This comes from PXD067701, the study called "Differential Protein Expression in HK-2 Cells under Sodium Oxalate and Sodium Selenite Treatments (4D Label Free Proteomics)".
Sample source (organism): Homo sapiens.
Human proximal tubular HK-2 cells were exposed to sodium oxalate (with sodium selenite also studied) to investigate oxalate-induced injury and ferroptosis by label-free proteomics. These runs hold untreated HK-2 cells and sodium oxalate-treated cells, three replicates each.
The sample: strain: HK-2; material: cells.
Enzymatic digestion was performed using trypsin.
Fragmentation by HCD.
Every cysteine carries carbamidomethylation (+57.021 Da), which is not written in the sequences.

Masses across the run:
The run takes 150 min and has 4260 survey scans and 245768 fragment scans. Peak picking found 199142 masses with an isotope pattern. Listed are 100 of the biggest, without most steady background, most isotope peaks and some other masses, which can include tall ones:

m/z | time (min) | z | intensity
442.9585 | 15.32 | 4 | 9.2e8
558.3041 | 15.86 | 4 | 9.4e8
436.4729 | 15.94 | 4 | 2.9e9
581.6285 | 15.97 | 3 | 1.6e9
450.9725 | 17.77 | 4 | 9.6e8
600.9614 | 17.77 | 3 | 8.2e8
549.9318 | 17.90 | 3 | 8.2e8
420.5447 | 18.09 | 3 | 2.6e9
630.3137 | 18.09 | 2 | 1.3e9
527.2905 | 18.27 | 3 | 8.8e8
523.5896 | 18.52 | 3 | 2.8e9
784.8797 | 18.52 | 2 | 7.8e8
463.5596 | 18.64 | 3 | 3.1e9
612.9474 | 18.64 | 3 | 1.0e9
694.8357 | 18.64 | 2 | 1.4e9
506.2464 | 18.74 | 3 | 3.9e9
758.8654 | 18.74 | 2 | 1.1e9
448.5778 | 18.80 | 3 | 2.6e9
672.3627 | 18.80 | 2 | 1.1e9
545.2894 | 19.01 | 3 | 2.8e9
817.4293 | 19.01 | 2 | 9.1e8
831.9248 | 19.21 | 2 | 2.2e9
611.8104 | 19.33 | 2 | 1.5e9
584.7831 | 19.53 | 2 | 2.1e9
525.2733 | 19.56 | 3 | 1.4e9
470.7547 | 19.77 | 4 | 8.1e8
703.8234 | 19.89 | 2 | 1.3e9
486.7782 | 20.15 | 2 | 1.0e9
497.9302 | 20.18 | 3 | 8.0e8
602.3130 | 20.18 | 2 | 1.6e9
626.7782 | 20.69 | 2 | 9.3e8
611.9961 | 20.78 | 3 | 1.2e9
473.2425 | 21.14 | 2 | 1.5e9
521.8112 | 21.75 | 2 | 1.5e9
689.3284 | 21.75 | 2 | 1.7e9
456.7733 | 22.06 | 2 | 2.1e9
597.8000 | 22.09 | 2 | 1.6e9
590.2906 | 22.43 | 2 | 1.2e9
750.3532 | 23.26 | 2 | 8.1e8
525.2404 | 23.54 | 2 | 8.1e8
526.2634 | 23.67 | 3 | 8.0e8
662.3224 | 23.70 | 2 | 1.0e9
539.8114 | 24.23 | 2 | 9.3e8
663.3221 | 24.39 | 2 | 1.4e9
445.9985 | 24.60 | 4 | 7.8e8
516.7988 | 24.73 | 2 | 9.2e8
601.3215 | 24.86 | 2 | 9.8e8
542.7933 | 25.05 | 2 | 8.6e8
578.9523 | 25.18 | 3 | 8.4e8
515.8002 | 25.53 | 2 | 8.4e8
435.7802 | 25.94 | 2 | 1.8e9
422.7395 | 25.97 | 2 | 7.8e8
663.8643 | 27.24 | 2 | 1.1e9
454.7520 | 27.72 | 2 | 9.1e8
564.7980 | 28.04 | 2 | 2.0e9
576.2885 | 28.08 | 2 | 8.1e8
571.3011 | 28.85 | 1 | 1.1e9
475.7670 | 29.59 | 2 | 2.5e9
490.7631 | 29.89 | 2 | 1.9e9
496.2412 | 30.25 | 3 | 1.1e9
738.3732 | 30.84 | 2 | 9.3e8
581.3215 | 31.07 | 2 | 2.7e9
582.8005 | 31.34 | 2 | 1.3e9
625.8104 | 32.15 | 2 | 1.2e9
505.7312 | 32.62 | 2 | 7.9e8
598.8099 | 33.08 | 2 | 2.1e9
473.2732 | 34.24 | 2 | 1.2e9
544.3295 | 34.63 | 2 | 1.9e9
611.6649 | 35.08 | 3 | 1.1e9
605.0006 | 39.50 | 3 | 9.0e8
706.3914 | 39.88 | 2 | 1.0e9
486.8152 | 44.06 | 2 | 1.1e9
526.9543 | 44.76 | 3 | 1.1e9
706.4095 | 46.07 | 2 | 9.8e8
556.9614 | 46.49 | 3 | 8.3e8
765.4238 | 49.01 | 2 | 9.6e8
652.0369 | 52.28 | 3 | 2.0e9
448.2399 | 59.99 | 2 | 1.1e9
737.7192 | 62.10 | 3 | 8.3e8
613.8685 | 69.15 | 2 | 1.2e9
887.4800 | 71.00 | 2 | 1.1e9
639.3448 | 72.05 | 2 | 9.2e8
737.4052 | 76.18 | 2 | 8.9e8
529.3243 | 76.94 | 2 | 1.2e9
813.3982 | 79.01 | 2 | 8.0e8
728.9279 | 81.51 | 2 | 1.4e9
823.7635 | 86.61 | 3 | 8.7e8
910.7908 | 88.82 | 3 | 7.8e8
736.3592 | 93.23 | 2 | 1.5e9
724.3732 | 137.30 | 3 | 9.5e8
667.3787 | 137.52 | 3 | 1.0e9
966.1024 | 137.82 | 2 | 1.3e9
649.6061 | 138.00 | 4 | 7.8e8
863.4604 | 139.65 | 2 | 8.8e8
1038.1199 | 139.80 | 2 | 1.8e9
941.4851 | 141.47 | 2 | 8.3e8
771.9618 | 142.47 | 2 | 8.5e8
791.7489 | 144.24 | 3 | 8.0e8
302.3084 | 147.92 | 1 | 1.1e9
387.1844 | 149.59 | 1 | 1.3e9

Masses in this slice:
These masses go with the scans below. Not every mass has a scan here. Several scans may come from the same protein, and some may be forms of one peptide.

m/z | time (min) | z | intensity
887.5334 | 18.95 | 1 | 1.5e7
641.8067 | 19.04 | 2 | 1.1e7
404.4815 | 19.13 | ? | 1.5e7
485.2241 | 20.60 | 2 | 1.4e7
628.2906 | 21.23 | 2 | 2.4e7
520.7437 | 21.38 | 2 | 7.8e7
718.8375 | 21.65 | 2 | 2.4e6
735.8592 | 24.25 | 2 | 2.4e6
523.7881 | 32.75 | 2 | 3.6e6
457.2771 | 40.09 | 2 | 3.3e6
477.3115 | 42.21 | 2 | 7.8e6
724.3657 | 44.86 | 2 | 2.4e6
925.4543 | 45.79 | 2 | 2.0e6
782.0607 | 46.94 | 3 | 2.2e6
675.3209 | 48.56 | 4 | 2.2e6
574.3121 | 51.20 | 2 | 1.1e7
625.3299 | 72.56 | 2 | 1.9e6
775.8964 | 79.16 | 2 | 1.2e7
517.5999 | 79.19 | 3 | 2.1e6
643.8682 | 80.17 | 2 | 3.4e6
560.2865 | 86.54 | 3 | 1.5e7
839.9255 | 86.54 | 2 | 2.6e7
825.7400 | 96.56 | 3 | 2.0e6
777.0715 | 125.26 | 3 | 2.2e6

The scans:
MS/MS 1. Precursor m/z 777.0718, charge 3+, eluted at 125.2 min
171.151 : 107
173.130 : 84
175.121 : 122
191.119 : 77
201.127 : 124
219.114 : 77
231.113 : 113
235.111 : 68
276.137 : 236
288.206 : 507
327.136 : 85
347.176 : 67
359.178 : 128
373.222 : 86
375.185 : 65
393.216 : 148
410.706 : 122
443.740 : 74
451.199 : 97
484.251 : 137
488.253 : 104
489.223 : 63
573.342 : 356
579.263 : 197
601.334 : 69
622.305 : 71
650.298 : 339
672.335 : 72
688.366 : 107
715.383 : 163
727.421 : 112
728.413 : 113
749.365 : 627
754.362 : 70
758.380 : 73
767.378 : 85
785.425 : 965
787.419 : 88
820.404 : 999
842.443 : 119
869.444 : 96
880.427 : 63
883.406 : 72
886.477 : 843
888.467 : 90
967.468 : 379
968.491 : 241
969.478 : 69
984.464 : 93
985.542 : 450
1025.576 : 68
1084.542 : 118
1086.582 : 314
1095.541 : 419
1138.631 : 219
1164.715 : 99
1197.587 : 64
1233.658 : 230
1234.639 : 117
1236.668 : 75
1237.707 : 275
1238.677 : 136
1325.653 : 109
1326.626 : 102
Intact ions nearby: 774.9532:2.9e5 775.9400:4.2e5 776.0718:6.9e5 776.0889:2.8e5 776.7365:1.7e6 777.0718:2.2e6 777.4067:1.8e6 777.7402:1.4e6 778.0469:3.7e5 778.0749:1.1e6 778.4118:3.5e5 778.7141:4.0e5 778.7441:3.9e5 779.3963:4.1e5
Interpreted peaks: no ion series assigned
What it could be: not identified

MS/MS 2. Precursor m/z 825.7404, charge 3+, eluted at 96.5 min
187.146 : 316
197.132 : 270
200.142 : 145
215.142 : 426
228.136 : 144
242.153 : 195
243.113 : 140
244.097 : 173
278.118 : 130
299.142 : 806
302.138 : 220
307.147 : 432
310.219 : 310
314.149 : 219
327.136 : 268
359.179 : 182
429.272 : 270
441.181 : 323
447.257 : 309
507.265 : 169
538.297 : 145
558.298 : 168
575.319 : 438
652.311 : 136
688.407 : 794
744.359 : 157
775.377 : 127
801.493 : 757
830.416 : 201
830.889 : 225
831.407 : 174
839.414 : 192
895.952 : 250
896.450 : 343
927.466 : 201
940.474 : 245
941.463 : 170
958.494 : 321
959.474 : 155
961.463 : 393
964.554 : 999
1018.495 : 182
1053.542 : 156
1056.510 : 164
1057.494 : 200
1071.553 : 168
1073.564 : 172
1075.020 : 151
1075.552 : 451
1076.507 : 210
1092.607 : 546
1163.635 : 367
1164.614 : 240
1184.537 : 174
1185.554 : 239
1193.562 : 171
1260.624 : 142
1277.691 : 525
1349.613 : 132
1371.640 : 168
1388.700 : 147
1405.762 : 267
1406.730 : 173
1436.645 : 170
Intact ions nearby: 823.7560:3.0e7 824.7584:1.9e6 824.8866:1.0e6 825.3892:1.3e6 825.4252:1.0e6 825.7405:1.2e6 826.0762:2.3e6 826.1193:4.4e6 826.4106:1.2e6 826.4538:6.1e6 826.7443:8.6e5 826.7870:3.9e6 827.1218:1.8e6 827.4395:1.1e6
Interpreted peaks: 307.147 is y2, 507.265 is y4, 927.466 is y8, 1056.510 is y9, 1193.562 is y10, 1436.645 is y12, 775.377 is y13²⁺, 839.414 is y14²⁺, 895.952 is y15²⁺, 961.463 is y16²⁺, 1075.020 is y18²⁺, 327.136 is b2, 441.181 is b3, 652.311 is y11-H2O²⁺, 830.889 is y14-NH3²⁺, 1076.507 is b18-NH3²⁺, 299.142 is a2, 359.179 is int(NLM), 896.450 is y15²⁺ isotope
What it could be:
1) YYNLMIQLDQHEGSYLSICK - near certain
Protein: 26S proteasome non-ATPase regulatory subunit 12 (PSMD12, O00232)

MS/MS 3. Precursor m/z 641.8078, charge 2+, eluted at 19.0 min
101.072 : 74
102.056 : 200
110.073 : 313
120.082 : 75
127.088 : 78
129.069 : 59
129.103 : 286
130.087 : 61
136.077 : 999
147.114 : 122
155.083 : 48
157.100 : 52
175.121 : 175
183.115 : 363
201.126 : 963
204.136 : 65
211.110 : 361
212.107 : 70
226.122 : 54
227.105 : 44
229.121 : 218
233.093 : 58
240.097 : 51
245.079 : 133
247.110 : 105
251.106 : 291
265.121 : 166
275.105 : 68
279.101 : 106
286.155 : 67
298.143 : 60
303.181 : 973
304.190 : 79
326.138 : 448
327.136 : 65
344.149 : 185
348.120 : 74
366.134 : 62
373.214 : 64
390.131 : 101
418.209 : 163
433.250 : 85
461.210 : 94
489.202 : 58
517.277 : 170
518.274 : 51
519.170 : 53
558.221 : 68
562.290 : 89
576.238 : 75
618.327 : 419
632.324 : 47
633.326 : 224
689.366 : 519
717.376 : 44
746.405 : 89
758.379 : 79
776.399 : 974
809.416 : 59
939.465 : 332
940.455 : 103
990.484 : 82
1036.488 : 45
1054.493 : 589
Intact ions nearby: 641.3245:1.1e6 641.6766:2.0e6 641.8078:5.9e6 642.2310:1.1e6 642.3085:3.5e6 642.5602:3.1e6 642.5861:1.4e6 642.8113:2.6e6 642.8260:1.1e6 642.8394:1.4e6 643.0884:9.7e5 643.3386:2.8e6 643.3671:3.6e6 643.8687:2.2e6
Interpreted peaks: 175.121 is y1, 303.181 is y2, 418.209 is y3, 517.277 is y4, 618.327 is y5, 689.366 is y6, 776.399 is y7, 939.465 is y8, 1054.493 is y9, 229.121 is b2, 344.149 is b3, 286.155 is y2-NH3, 1036.488 is y9-H2O, 211.110 is b2-H2O, 326.138 is b3-H2O, 489.202 is b4-H2O, 576.238 is b5-H2O, 102.056 is a1, 201.126 is a2, 233.093 is int(YS-H2O), 251.106 is int(YS), 279.101 is int(DY), 348.120 is int(DYS-H2O), 366.134 is int(DYS), 101.072 is imm Q, 136.077 is imm Y
What it could be:
1) EVDYSATVDQR - near certain
Protein: 26S proteasome non-ATPase regulatory subunit 12 (PSMD12, O00232)

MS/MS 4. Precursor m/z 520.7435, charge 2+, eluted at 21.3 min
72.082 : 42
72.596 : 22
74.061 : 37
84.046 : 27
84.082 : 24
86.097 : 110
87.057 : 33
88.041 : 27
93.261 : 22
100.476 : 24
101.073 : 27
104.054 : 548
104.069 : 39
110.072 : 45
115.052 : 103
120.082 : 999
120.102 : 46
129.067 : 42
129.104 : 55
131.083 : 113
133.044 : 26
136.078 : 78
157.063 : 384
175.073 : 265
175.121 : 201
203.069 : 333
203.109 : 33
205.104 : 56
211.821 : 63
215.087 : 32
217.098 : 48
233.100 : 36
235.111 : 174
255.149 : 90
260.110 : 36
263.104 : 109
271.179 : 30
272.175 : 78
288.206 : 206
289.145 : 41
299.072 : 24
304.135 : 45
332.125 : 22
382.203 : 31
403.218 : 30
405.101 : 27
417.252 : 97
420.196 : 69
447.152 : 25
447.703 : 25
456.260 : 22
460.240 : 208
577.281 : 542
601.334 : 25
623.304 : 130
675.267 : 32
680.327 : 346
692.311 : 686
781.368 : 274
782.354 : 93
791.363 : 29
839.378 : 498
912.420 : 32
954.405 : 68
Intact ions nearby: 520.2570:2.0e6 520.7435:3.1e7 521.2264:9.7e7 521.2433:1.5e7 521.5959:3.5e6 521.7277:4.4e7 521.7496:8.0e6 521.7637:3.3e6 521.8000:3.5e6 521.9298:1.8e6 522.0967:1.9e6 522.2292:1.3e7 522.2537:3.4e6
Interpreted peaks: 175.121 is y1, 272.175 is y2, 403.218 is y3, 460.240 is y4, 623.304 is y5, 680.327 is y6, 781.368 is y7, 912.420 is y8, 129.067 is b2, 260.110 is b3, 255.149 is y2-NH3, 447.703 is y8-H2O²⁺, 101.073 is a2, 74.061 is imm T, 104.054 is imm M, 136.078 is imm Y
What it could be:
1) AGMTGYGMPR - near certain
Protein: Transgelin-2 (TAGLN2, P37802) (or a close relative)

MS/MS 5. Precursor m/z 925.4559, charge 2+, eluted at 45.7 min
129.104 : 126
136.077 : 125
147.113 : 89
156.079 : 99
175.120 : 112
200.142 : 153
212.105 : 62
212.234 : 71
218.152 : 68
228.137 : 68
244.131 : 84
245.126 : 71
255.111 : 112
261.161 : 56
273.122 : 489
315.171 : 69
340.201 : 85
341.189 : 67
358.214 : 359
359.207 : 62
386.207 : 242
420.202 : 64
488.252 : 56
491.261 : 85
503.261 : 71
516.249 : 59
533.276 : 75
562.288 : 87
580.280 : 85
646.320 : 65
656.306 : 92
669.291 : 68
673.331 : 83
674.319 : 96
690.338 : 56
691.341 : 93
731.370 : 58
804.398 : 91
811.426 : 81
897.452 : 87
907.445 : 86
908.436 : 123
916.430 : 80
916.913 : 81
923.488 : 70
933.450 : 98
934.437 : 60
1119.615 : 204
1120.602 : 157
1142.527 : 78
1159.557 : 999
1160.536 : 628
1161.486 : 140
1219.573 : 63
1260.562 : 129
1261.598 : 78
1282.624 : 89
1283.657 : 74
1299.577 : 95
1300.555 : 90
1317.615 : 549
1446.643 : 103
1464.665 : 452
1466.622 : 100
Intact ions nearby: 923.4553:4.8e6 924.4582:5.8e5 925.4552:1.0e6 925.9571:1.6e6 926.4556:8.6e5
Interpreted peaks: 147.113 is y1, 218.152 is y2, 491.261 is y4, 562.288 is y5, 804.398 is y7, 933.450 is y8, 1159.557 is y10, 580.280 is y10²⁺, 1260.562 is y11, 1317.615 is y12, 1464.665 is y13, 273.122 is b3, 386.207 is b4, 533.276 is b5, 691.341 is b7, 1160.536 is b11, 1446.643 is b14, 129.104 is y1-H2O, 200.142 is y2-H2O, 1299.577 is y12-H2O, 1300.555 is y12-NH3, 255.111 is b3-H2O, 516.249 is b5-NH3, 673.331 is b7-H2O, 674.319 is b7-NH3, 1142.527 is b11-H2O, 245.126 is a3, 358.214 is a4, 916.430 is prec-H2O²⁺, 916.913 is prec-NH3²⁺, 228.137 is int(NI), 261.161 is int(IF), 315.171 is int(SNI), 669.291 is int(PEENQA)
What it could be:
1) ASNIFGTPEENQASWAK - near certain
Protein: Jupiter microtubule associated homolog 1 (JPT1, Q9UK76)

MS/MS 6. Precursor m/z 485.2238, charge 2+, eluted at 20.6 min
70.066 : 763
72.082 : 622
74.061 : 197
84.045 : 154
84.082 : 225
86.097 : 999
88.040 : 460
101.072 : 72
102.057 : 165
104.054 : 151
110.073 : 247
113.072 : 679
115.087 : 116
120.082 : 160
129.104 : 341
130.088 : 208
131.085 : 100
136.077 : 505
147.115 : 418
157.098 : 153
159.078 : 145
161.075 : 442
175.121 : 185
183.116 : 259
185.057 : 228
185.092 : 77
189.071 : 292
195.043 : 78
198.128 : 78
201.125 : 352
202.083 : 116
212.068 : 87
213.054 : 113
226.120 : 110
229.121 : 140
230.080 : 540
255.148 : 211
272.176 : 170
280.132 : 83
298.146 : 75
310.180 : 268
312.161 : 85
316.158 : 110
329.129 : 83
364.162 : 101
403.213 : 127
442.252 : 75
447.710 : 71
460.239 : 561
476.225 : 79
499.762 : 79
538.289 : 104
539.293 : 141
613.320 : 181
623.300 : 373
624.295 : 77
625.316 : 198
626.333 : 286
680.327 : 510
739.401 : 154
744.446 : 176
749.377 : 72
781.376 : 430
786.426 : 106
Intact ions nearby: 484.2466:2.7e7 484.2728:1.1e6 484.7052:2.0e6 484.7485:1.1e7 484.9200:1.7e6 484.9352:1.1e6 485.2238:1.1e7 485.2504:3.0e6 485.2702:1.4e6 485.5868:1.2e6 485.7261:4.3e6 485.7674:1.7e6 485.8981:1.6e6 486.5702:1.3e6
Relative to scan 4, the neutral mass is about 71.04 Da lighter. The peaks in common include that scan's y1, y2, y3, y4, y5, y6 and y7. Shifted by that mass: that scan's b3 to 189.071 (b2 here).
Interpreted peaks: 175.121 is y1, 272.176 is y2, 403.213 is y3, 460.239 is y4, 623.300 is y5, 312.161 is y5²⁺, 680.327 is y6, 781.376 is y7, 189.071 is b2, 255.148 is y2-NH3, 447.710 is y8-H2O²⁺, 329.129 is b4-H2O, 161.075 is a2, 476.225 is prec-H2O²⁺, 70.066 is imm P, 74.061 is imm T, 104.054 is imm M, 136.077 is imm Y
What it could be:
1) GMTGYGMPR - near certain
Protein: Transgelin-2 (TAGLN2, P37802) (or a close relative)

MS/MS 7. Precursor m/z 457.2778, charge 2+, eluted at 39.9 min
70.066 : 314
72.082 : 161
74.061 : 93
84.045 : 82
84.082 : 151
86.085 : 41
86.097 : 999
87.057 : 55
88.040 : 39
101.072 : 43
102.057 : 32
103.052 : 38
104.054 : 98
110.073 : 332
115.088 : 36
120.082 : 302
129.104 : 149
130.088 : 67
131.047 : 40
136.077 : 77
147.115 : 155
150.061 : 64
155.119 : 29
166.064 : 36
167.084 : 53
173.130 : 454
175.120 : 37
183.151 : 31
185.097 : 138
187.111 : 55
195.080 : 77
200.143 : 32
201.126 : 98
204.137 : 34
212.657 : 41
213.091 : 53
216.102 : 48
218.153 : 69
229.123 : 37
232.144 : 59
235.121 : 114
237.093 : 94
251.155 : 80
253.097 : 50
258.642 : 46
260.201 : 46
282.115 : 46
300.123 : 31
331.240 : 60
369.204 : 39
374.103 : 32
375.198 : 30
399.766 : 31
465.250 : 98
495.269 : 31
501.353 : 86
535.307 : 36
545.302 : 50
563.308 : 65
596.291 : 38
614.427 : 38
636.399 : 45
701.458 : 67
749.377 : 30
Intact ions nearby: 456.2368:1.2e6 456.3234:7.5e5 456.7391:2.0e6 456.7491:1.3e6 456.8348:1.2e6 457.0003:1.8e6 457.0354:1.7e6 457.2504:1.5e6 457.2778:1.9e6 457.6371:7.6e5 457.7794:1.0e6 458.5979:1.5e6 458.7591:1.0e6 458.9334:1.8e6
Interpreted peaks: 147.115 is y1, 218.153 is y2, 331.240 is y3, 501.353 is y5, 614.427 is y6, 701.458 is y7, 399.766 is y8²⁺, 213.091 is b2, 300.123 is b3, 129.104 is y1-H2O, 130.088 is y1-NH3, 200.143 is y2-H2O, 201.126 is y2-NH3, 195.080 is b2-H2O, 282.115 is b3-H2O, 88.040 is a1, 185.097 is a2, 70.066 is imm P, 84.082 is imm K-NH3, 86.097 is imm L/I
What it could be:
1) DPSLGIIAK - likely
Protein: Carnitine O-palmitoyltransferase 1, liver isoform (CPT1A, P50416), if the peptide is right

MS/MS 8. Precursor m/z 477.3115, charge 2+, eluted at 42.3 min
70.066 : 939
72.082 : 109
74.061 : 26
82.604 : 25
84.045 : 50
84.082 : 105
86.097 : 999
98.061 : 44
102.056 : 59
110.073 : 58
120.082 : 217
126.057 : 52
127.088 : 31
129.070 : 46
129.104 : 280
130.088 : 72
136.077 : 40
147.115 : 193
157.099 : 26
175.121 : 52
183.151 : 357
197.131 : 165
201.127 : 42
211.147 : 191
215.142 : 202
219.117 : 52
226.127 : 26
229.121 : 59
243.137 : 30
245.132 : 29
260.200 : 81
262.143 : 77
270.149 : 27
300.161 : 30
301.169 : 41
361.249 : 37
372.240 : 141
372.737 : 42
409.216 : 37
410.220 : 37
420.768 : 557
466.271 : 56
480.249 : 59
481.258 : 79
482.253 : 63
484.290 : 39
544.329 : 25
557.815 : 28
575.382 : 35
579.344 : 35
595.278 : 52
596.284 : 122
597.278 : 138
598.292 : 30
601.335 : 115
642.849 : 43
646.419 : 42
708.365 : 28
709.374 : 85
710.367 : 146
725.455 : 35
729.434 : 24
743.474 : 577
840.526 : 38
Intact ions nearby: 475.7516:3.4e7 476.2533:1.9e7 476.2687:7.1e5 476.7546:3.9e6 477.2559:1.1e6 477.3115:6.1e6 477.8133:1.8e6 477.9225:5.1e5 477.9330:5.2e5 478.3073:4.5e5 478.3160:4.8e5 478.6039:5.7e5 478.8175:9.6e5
Interpreted peaks: 147.115 is y1, 260.200 is y2, 361.249 is y3, 575.382 is y5, 646.419 is y6, 743.474 is y7, 372.240 is y7²⁺, 840.526 is y8, 420.768 is y8²⁺, 211.147 is b2, 129.104 is y1-H2O, 130.088 is y1-NH3, 725.455 is y7-H2O, 183.151 is a2, 197.131 is int(TL-H2O), 215.142 is int(TL), 270.149 is int(PAT), 70.066 is imm P, 74.061 is imm T, 84.082 is imm K-NH3, 86.097 is imm L/I
What it could be:
1) LPPATLTLK - near certain
Protein: LYR motif-containing protein 2 (LYRM2, Q9NU23)

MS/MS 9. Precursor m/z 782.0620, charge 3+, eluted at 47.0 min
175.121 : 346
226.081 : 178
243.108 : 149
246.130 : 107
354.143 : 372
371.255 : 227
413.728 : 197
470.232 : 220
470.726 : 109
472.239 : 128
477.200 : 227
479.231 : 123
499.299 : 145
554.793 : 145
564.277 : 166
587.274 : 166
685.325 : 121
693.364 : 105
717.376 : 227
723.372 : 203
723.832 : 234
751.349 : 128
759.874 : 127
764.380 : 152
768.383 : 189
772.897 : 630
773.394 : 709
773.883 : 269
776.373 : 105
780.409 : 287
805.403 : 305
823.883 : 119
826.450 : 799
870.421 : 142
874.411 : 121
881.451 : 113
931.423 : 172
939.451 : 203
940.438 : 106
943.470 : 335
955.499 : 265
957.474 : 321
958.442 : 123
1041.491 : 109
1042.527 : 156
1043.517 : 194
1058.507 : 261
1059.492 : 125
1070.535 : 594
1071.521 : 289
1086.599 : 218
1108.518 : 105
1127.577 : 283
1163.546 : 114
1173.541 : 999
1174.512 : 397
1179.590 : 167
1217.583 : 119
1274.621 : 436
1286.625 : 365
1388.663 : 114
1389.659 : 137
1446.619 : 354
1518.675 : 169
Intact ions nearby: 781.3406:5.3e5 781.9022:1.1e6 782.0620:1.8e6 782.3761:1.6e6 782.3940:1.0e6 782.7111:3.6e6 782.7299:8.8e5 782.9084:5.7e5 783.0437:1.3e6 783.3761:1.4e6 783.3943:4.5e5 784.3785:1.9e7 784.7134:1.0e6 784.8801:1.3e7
Interpreted peaks: 175.121 is y1, 499.299 is y4, 826.450 is y7, 413.728 is y7²⁺, 955.499 is y8, 1217.583 is y10, 940.438 is y17²⁺, 870.421 is b9, 479.231 is b10²⁺, 1070.535 is b11, 1127.577 is b12, 564.277 is b12²⁺, 1274.621 is b13, 1389.659 is b14, 1518.675 is b15, 931.423 is y17-H2O²⁺, 939.451 is b10-H2O, 470.232 is b10-H2O²⁺, 470.726 is b10-NH3²⁺, 751.349 is b15-NH3²⁺, 776.373 is prec-NH3³⁺
What it could be:
1) RPPGGGSNFSLGFDEPTEQPVR - very likely
Protein: Jupiter microtubule associated homolog 1 (JPT1, Q9UK76)

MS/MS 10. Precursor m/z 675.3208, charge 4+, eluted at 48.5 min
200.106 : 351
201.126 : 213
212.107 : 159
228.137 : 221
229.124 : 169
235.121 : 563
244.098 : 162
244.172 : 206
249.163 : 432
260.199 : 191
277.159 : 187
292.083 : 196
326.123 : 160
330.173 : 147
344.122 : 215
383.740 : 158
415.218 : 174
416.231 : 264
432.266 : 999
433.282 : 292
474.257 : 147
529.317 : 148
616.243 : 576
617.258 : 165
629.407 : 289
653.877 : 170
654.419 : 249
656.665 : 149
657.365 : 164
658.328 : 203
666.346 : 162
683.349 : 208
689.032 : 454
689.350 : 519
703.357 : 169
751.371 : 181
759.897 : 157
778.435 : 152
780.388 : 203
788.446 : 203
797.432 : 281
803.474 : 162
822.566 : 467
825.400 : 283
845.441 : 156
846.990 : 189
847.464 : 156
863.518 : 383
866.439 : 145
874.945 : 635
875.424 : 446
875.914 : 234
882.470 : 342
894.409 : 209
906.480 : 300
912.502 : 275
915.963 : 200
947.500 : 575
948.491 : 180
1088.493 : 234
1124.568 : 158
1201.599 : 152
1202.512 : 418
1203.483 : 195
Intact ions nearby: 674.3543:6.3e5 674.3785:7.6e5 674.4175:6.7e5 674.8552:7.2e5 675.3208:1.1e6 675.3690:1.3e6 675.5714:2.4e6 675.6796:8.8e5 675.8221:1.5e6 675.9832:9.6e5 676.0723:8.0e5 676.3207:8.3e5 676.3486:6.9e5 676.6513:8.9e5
Interpreted peaks: 260.199 is y2, 629.407 is y7, 383.740 is y8²⁺, 863.518 is y9, 432.266 is y9²⁺, 751.371 is y14²⁺, 915.963 is y17²⁺, 656.665 is y18³⁺, 212.107 is b2-H2O, 616.243 is b6-H2O
What it could be:
1) QTMASDPHSLEEFCSDPHAVAGALK - toss-up
Protein: Bargin (BARGIN, Q6ZT62) (or a close relative), if the peptide is right

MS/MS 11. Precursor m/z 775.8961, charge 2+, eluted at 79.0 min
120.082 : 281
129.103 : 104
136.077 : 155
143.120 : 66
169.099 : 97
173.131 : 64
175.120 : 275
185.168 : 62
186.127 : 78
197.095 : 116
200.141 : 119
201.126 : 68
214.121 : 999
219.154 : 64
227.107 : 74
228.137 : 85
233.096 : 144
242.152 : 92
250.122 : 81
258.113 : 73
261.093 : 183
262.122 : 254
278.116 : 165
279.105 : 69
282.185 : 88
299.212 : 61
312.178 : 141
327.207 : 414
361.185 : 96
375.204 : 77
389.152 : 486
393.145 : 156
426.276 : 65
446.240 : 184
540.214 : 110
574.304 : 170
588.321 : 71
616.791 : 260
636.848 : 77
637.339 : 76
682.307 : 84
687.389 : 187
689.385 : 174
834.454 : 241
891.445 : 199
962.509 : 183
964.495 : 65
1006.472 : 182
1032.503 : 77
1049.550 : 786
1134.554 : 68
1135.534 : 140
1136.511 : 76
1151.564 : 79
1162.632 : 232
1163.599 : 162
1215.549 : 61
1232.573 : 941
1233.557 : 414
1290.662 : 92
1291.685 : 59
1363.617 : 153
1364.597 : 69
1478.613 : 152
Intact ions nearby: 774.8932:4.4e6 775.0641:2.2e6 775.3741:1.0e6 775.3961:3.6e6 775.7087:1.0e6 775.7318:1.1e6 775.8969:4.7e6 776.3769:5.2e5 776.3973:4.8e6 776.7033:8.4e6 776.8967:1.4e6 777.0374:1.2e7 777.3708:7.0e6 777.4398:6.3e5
Interpreted peaks: 175.120 is y1, 375.204 is y3, 446.240 is y4, 574.304 is y5, 687.389 is y6, 834.454 is y7, 962.509 is y8, 1049.550 is y9, 1162.632 is y10, 261.093 is b2, 389.152 is b3, 636.848 is y11-H2O²⁺, 637.339 is y11-NH3²⁺, 233.096 is a2, 120.082 is imm F
What it could be:
1) MEQISQFLQAAER - near certain
Protein: Transgelin-2 (TAGLN2, P37802)

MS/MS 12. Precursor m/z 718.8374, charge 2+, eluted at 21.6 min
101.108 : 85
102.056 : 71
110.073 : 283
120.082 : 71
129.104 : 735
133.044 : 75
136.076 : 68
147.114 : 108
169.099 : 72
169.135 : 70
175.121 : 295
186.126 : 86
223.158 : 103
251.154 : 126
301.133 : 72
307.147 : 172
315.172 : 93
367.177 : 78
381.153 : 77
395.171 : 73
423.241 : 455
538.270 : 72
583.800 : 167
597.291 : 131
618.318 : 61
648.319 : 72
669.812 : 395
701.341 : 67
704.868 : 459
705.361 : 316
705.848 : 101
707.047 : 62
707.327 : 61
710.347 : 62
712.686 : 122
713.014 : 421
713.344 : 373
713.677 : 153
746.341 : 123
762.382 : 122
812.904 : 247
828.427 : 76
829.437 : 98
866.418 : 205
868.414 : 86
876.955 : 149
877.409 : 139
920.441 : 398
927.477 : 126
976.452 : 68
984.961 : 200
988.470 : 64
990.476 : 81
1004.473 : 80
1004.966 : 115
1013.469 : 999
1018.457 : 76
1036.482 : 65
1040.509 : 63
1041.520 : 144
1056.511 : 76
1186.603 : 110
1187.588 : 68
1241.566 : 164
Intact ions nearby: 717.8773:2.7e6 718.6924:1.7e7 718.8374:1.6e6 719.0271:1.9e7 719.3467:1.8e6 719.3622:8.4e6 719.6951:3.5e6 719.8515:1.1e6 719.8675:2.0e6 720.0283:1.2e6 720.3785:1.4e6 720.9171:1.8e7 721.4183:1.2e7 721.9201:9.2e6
Compared with scan 2, this peptide measures about 1038.54 Da lighter. Shared peaks include that scan's y2, y8 and y9.
Interpreted peaks: 147.114 is y1, 307.147 is y2, 927.477 is y8, 1056.511 is y9, 597.291 is y10²⁺, 381.153 is b3, 129.104 is y1-H2O, 101.108 is imm K, 102.056 is imm E, 110.073 is imm H, 133.044 is imm C(cam), 136.076 is imm Y
What it could be:
1) DQHEGSYLSICK - likely
Protein: 26S proteasome non-ATPase regulatory subunit 12 (PSMD12, O00232), if the peptide is right

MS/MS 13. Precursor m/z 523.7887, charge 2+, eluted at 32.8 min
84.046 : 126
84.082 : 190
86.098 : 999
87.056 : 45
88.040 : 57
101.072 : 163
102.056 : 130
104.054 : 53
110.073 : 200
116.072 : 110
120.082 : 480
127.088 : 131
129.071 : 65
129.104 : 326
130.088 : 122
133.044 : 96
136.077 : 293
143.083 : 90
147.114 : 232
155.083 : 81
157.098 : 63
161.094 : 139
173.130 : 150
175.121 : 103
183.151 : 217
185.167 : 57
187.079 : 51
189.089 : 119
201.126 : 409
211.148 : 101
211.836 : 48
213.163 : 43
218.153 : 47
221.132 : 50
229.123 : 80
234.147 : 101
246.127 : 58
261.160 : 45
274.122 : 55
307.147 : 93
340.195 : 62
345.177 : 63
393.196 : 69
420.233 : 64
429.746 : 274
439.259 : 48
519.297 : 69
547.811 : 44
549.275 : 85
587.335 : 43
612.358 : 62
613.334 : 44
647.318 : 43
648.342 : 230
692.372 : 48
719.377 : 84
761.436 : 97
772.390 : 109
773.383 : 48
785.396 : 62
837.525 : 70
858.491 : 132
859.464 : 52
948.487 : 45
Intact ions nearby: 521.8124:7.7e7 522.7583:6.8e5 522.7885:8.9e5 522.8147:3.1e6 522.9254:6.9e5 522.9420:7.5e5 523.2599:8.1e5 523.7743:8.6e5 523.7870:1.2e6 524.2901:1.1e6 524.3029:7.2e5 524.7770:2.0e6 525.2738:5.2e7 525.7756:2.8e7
Interpreted peaks: 147.114 is y1, 307.147 is y2, 420.233 is y3, 519.297 is y4, 648.342 is y5, 761.436 is y6, 858.491 is y7, 429.746 is y7²⁺, 189.089 is b2, 129.104 is y1-H2O, 130.088 is y1-NH3, 161.094 is a2, 439.259 is int(PIEV), 84.046 is imm E-H2O, 84.082 is imm K-NH3, 86.098 is imm L/I, 102.056 is imm E, 133.044 is imm C(cam)
What it could be:
1) STPIEVLCK - near certain
Protein: Casein kinase I isoform delta (CSNK1D, P48730) (or a close relative)

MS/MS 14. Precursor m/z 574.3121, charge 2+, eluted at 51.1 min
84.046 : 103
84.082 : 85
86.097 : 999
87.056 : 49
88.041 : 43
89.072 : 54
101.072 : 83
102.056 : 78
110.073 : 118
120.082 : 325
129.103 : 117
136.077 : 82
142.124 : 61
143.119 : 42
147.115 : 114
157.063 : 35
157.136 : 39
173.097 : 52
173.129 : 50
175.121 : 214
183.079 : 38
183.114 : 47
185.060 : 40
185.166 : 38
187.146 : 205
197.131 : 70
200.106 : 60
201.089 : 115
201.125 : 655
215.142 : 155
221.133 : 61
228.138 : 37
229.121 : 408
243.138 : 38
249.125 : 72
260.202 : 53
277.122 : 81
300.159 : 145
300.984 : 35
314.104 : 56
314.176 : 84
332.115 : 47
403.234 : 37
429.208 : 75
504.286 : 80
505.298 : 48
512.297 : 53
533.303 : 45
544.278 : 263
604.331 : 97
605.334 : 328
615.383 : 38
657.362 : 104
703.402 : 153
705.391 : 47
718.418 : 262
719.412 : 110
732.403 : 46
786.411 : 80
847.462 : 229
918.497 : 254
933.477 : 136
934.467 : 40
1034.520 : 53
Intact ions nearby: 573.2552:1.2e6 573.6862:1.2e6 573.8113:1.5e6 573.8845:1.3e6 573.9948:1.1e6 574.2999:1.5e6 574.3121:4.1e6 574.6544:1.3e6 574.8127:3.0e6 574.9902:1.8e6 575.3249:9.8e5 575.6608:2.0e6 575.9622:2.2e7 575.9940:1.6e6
Interpreted peaks: 147.115 is y1, 544.278 is y5, 657.362 is y6, 786.411 is y7, 933.477 is y8, 1034.520 is y9, 215.142 is b2, 604.331 is b5, 129.103 is y1-H2O, 201.125 is y2-NH3, 429.208 is y4-H2O, 197.131 is b2-H2O, 187.146 is a2, 243.138 is int(EL), 249.125 is int(TF), 277.122 is int(FE), 84.046 is imm E-H2O, 84.082 is imm K-NH3, 86.097 is imm L/I, 87.056 is imm N, 88.041 is imm D, 102.056 is imm E, 120.082 is imm F
What it could be:
1) LTFELPDNAK - toss-up
2) ITFELPDNAK - toss-up
Protein: Transmembrane emp24 domain-containing protein 7 (TMED7, Q9Y3B3) (or a close relative)

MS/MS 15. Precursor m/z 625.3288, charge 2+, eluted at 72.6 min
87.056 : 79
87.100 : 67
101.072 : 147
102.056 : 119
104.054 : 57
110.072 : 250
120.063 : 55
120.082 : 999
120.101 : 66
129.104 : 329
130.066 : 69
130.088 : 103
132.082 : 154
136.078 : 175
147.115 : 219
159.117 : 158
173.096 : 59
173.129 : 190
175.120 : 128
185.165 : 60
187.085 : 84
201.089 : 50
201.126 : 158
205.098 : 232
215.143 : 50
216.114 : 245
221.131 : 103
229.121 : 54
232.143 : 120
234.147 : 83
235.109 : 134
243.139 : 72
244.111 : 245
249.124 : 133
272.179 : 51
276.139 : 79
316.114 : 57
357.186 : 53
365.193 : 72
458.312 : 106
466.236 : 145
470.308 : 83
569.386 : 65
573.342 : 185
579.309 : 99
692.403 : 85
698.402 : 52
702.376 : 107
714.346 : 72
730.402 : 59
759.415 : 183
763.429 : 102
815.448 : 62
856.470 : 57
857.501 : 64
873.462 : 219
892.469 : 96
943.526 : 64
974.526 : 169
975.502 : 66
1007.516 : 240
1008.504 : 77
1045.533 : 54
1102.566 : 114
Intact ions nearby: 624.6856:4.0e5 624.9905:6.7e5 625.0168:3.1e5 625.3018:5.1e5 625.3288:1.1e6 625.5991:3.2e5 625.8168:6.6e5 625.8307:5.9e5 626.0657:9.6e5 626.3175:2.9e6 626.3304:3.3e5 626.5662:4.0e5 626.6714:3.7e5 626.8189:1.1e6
Interpreted peaks: 175.120 is y1, 232.143 is y2, 458.312 is y4, 573.342 is y5, 759.415 is y6, 873.462 is y7, 974.526 is y8, 1045.533 is y9, 1102.566 is y10, 205.098 is b2, 276.139 is b3, 187.085 is b2-H2O, 87.056 is imm N, 120.082 is imm F
What it could be:
1) FGATNWDLIGR - near certain
Protein: Protein RCC2 (RCC2, Q9P258)

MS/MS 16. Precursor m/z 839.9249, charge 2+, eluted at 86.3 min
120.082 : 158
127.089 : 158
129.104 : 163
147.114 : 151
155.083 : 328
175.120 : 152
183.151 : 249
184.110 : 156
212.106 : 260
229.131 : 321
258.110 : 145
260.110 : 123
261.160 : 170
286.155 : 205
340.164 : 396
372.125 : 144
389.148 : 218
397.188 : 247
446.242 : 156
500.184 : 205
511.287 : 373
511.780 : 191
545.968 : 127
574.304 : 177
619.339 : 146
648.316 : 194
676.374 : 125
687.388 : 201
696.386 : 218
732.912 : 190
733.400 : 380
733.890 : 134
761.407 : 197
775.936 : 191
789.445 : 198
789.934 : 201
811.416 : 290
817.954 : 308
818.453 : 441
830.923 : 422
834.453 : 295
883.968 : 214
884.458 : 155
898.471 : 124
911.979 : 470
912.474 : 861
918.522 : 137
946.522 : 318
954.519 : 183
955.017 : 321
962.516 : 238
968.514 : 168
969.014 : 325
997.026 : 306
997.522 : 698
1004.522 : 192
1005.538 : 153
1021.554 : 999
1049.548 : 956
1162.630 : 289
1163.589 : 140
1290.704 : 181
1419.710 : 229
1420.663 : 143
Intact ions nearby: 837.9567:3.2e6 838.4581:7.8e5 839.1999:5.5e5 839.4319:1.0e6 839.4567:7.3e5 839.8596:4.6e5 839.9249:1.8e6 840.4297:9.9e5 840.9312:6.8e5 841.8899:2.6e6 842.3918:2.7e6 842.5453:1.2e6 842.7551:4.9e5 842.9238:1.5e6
Relative to scan 11, this peptide measures about 128.06 Da heavier. The peaks in common include that scan's y1, y4, y5, y6, y7, y8, y9 and y10. Moved by the same mass: that scan's b2 to 389.148 (b3 here).
Interpreted peaks: 175.120 is y1, 446.242 is y4, 574.304 is y5, 687.388 is y6, 834.453 is y7, 962.516 is y8, 1049.548 is y9, 1162.630 is y10, 1290.704 is y11, 1419.710 is y12, 260.110 is b2, 389.148 is b3, 286.155 is y2-H2O, 372.125 is b3-NH3, 500.184 is b4-NH3, 830.923 is prec-H2O²⁺, 120.082 is imm F
What it could be:
1) QMEQISQFLQAAER - near certain
Protein: Transgelin-2 (TAGLN2, P37802)

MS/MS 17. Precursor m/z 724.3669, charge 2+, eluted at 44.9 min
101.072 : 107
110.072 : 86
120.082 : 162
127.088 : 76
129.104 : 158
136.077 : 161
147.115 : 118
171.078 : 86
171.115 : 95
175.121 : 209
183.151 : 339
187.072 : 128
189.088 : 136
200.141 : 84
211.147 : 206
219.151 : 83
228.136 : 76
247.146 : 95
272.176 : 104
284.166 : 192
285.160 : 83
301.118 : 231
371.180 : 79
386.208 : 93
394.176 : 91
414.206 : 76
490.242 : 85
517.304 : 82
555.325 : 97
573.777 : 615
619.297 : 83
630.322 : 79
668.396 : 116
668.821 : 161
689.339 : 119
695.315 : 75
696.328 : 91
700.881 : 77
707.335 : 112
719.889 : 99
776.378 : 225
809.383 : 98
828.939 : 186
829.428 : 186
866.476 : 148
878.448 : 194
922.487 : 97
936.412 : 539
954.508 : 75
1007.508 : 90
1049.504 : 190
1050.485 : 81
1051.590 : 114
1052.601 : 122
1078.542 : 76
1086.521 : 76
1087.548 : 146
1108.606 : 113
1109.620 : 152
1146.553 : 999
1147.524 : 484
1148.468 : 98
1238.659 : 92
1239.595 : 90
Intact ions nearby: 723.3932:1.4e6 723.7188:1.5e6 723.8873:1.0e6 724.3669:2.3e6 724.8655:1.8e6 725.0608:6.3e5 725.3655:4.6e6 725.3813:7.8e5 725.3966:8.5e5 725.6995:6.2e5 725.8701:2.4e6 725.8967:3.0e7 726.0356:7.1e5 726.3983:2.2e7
Interpreted peaks: 175.121 is y1, 490.242 is y3, 689.339 is y5, 776.378 is y6, 936.412 is y7, 1049.504 is y8, 1146.553 is y9, 573.777 is y9²⁺, 630.322 is y10²⁺, 189.088 is b2, 171.078 is b2-H2O, 284.166 is b3-H2O, 371.180 is int(PLC), 101.072 is imm Q
What it could be:
1) STIPLCSAQWER - near certain
Protein: Carnitine O-palmitoyltransferase 1, liver isoform (CPT1A, P50416)

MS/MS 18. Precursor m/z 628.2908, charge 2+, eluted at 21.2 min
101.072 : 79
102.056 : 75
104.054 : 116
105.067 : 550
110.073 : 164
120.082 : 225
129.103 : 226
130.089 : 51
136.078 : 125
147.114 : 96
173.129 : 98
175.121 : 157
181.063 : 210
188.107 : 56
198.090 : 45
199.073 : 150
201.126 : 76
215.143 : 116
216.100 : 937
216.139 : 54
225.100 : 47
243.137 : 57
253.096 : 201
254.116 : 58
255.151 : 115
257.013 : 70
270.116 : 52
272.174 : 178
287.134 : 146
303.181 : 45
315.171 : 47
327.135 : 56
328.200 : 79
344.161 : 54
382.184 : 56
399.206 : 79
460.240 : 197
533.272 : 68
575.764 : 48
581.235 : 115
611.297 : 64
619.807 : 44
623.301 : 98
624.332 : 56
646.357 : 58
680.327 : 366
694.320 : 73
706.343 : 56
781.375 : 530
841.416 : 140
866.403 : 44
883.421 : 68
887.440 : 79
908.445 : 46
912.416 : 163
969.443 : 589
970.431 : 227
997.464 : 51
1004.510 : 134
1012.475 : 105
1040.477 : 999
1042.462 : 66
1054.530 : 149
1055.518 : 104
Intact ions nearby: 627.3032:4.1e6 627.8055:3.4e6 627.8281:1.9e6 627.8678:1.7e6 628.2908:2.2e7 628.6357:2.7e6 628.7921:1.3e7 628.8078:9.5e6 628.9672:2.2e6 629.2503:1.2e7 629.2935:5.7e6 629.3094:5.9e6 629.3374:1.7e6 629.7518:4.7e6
Compared with scan 4, this peptide measures about 215.09 Da heavier. Recurring here: scan 4's y1, y2, y4, y5, y6, y7 and y8. Shifted by that mass: scan 4's b2 to 344.161 (b4 here).
Interpreted peaks: 175.121 is y1, 272.174 is y2, 460.240 is y4, 623.301 is y5, 680.327 is y6, 781.375 is y7, 912.416 is y8, 969.443 is y9, 1040.477 is y10, 216.100 is b2, 344.161 is b4, 255.151 is y2-NH3, 382.184 is y7-H2O²⁺, 575.764 is y11-H2O²⁺, 198.090 is b2-H2O, 199.073 is b2-NH3, 327.135 is b4-NH3, 188.107 is a2, 101.072 is imm Q, 104.054 is imm M, 136.078 is imm Y
What it could be:
1) SQAGMTGYGMPR - near certain
Protein: Transgelin-2 (TAGLN2, P37802) (or a close relative)

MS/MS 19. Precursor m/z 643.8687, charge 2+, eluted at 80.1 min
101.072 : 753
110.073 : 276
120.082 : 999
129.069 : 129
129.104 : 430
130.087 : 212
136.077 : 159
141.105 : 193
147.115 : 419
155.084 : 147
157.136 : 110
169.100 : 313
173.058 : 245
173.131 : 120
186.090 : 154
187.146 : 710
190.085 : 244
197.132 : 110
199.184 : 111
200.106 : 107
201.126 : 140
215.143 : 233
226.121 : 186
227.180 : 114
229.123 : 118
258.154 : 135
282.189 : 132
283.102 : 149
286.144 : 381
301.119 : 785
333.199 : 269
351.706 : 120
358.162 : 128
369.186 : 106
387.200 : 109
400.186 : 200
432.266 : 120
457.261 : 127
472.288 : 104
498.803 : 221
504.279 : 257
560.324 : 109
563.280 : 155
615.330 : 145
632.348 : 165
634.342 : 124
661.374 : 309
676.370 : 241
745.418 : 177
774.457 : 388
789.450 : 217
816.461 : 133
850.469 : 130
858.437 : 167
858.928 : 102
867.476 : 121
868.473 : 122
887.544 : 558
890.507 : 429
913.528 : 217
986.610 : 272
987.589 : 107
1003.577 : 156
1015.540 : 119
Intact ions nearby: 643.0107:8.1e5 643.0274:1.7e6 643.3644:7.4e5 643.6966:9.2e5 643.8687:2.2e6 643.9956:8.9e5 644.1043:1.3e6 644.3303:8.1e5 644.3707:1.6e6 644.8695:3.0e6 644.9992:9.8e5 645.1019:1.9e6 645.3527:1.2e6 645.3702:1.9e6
Interpreted peaks: 147.115 is y1, 333.199 is y2, 432.266 is y3, 560.324 is y4, 661.374 is y5, 774.457 is y6, 887.544 is y7, 986.610 is y8, 173.058 is b2, 301.119 is b3, 400.186 is b4, 129.104 is y1-H2O, 130.087 is y1-NH3, 283.102 is b3-H2O, 101.072 is imm Q
What it could be:
1) DGQVLLTQVWK - near certain
Protein: FERM, ARHGEF and pleckstrin domain-containing protein 2 (FARP2, O94887)

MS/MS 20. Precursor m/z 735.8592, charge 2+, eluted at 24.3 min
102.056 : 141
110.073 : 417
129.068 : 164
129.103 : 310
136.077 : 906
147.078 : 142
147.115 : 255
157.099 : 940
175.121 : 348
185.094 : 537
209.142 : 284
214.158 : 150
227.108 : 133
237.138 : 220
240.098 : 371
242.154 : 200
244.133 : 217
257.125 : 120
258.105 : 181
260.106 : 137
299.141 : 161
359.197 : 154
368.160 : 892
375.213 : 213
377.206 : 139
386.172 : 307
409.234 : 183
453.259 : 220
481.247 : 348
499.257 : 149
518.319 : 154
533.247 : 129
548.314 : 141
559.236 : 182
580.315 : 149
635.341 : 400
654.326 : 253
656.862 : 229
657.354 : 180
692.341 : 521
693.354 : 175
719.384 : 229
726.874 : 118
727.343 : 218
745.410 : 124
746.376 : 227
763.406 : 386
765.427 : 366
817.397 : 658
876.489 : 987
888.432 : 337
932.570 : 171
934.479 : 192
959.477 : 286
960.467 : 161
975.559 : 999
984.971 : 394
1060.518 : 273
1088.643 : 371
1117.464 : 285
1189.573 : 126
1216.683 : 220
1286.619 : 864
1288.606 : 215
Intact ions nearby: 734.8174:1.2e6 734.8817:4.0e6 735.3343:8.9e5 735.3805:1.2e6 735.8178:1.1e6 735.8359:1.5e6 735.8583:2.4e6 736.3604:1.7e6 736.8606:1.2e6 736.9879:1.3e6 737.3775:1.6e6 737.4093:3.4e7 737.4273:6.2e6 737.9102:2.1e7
Interpreted peaks: 175.121 is y1, 377.206 is y3, 817.397 is y7, 888.432 is y8, 959.477 is y9, 1060.518 is y10, 1189.573 is y11, 1286.619 is y12, 692.341 is y13²⁺, 185.094 is b2, 654.326 is b7, 157.099 is a2, 727.343 is prec-NH3²⁺, 244.133 is int(TAA), 102.056 is imm E
What it could be:
1) SPPETAAPVEDMAR - near certain
Protein: Bargin (BARGIN, Q6ZT62) (or a close relative)

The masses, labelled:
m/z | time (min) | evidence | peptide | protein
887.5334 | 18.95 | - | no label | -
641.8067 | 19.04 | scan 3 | EVDYSATVDQR | PSMD12
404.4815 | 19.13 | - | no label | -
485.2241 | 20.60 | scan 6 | GMTGYGMPR | TAGLN2 (or a close relative)
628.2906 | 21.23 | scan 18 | SQAGMTGYGMPR | TAGLN2 (or a close relative)
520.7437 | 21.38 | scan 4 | AGMTGYGMPR | TAGLN2 (or a close relative)
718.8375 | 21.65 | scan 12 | DQHEGSYLSICK (uncertain) | PSMD12, if the peptide is right
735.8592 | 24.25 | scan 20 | SPPETAAPVEDMAR | BARGIN (or a close relative)
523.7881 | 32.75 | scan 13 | STPIEVLCK | CSNK1D (or a close relative)
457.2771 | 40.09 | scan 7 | DPSLGIIAK (uncertain) | CPT1A, if the peptide is right
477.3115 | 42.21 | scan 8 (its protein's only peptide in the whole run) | LPPATLTLK | LYRM2 (rests on one peptide)
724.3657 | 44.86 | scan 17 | STIPLCSAQWER | CPT1A
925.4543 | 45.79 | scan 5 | ASNIFGTPEENQASWAK | JPT1
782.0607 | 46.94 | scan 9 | RPPGGGSNFSLGFDEPTEQPVR | JPT1
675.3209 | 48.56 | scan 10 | QTMASDPHSLEEFCSDPHAVAGALK (uncertain) | BARGIN (or a close relative), if the peptide is right
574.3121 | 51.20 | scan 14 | LTFELPDNAK (I or L uncertain) | TMED7 (or a close relative)
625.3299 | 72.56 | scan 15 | FGATNWDLIGR | RCC2
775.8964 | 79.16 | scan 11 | MEQISQFLQAAER | TAGLN2
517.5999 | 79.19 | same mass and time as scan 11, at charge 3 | MEQISQFLQAAER | TAGLN2
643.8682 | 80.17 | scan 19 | DGQVLLTQVWK | FARP2
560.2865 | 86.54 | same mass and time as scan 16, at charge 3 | QMEQISQFLQAAER | TAGLN2
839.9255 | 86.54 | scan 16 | QMEQISQFLQAAER | TAGLN2
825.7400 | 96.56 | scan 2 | YYNLMIQLDQHEGSYLSICK | PSMD12
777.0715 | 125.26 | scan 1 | no label | -

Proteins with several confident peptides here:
- Scans 2 and 3: 2 peptides of 26S proteasome non-ATPase regulatory subunit 12 (PSMD12, O00232). These scans cover residues 17-27 and 226-245 of its 456 residues. Scan 12 may belong here too.
- Scans 4, 6, 11, 16 and 18: 5 peptides of Transgelin-2 (TAGLN2, P37802). These scans cover residues 89-102 and 185-196 of its 199 residues. 3 of the peptides could also come from a close relative.
- Scans 5 and 9: 2 peptides of Jupiter microtubule associated homolog 1 (JPT1, Q9UK76). These scans cover residues 22-43 and 48-64 of its 154 residues.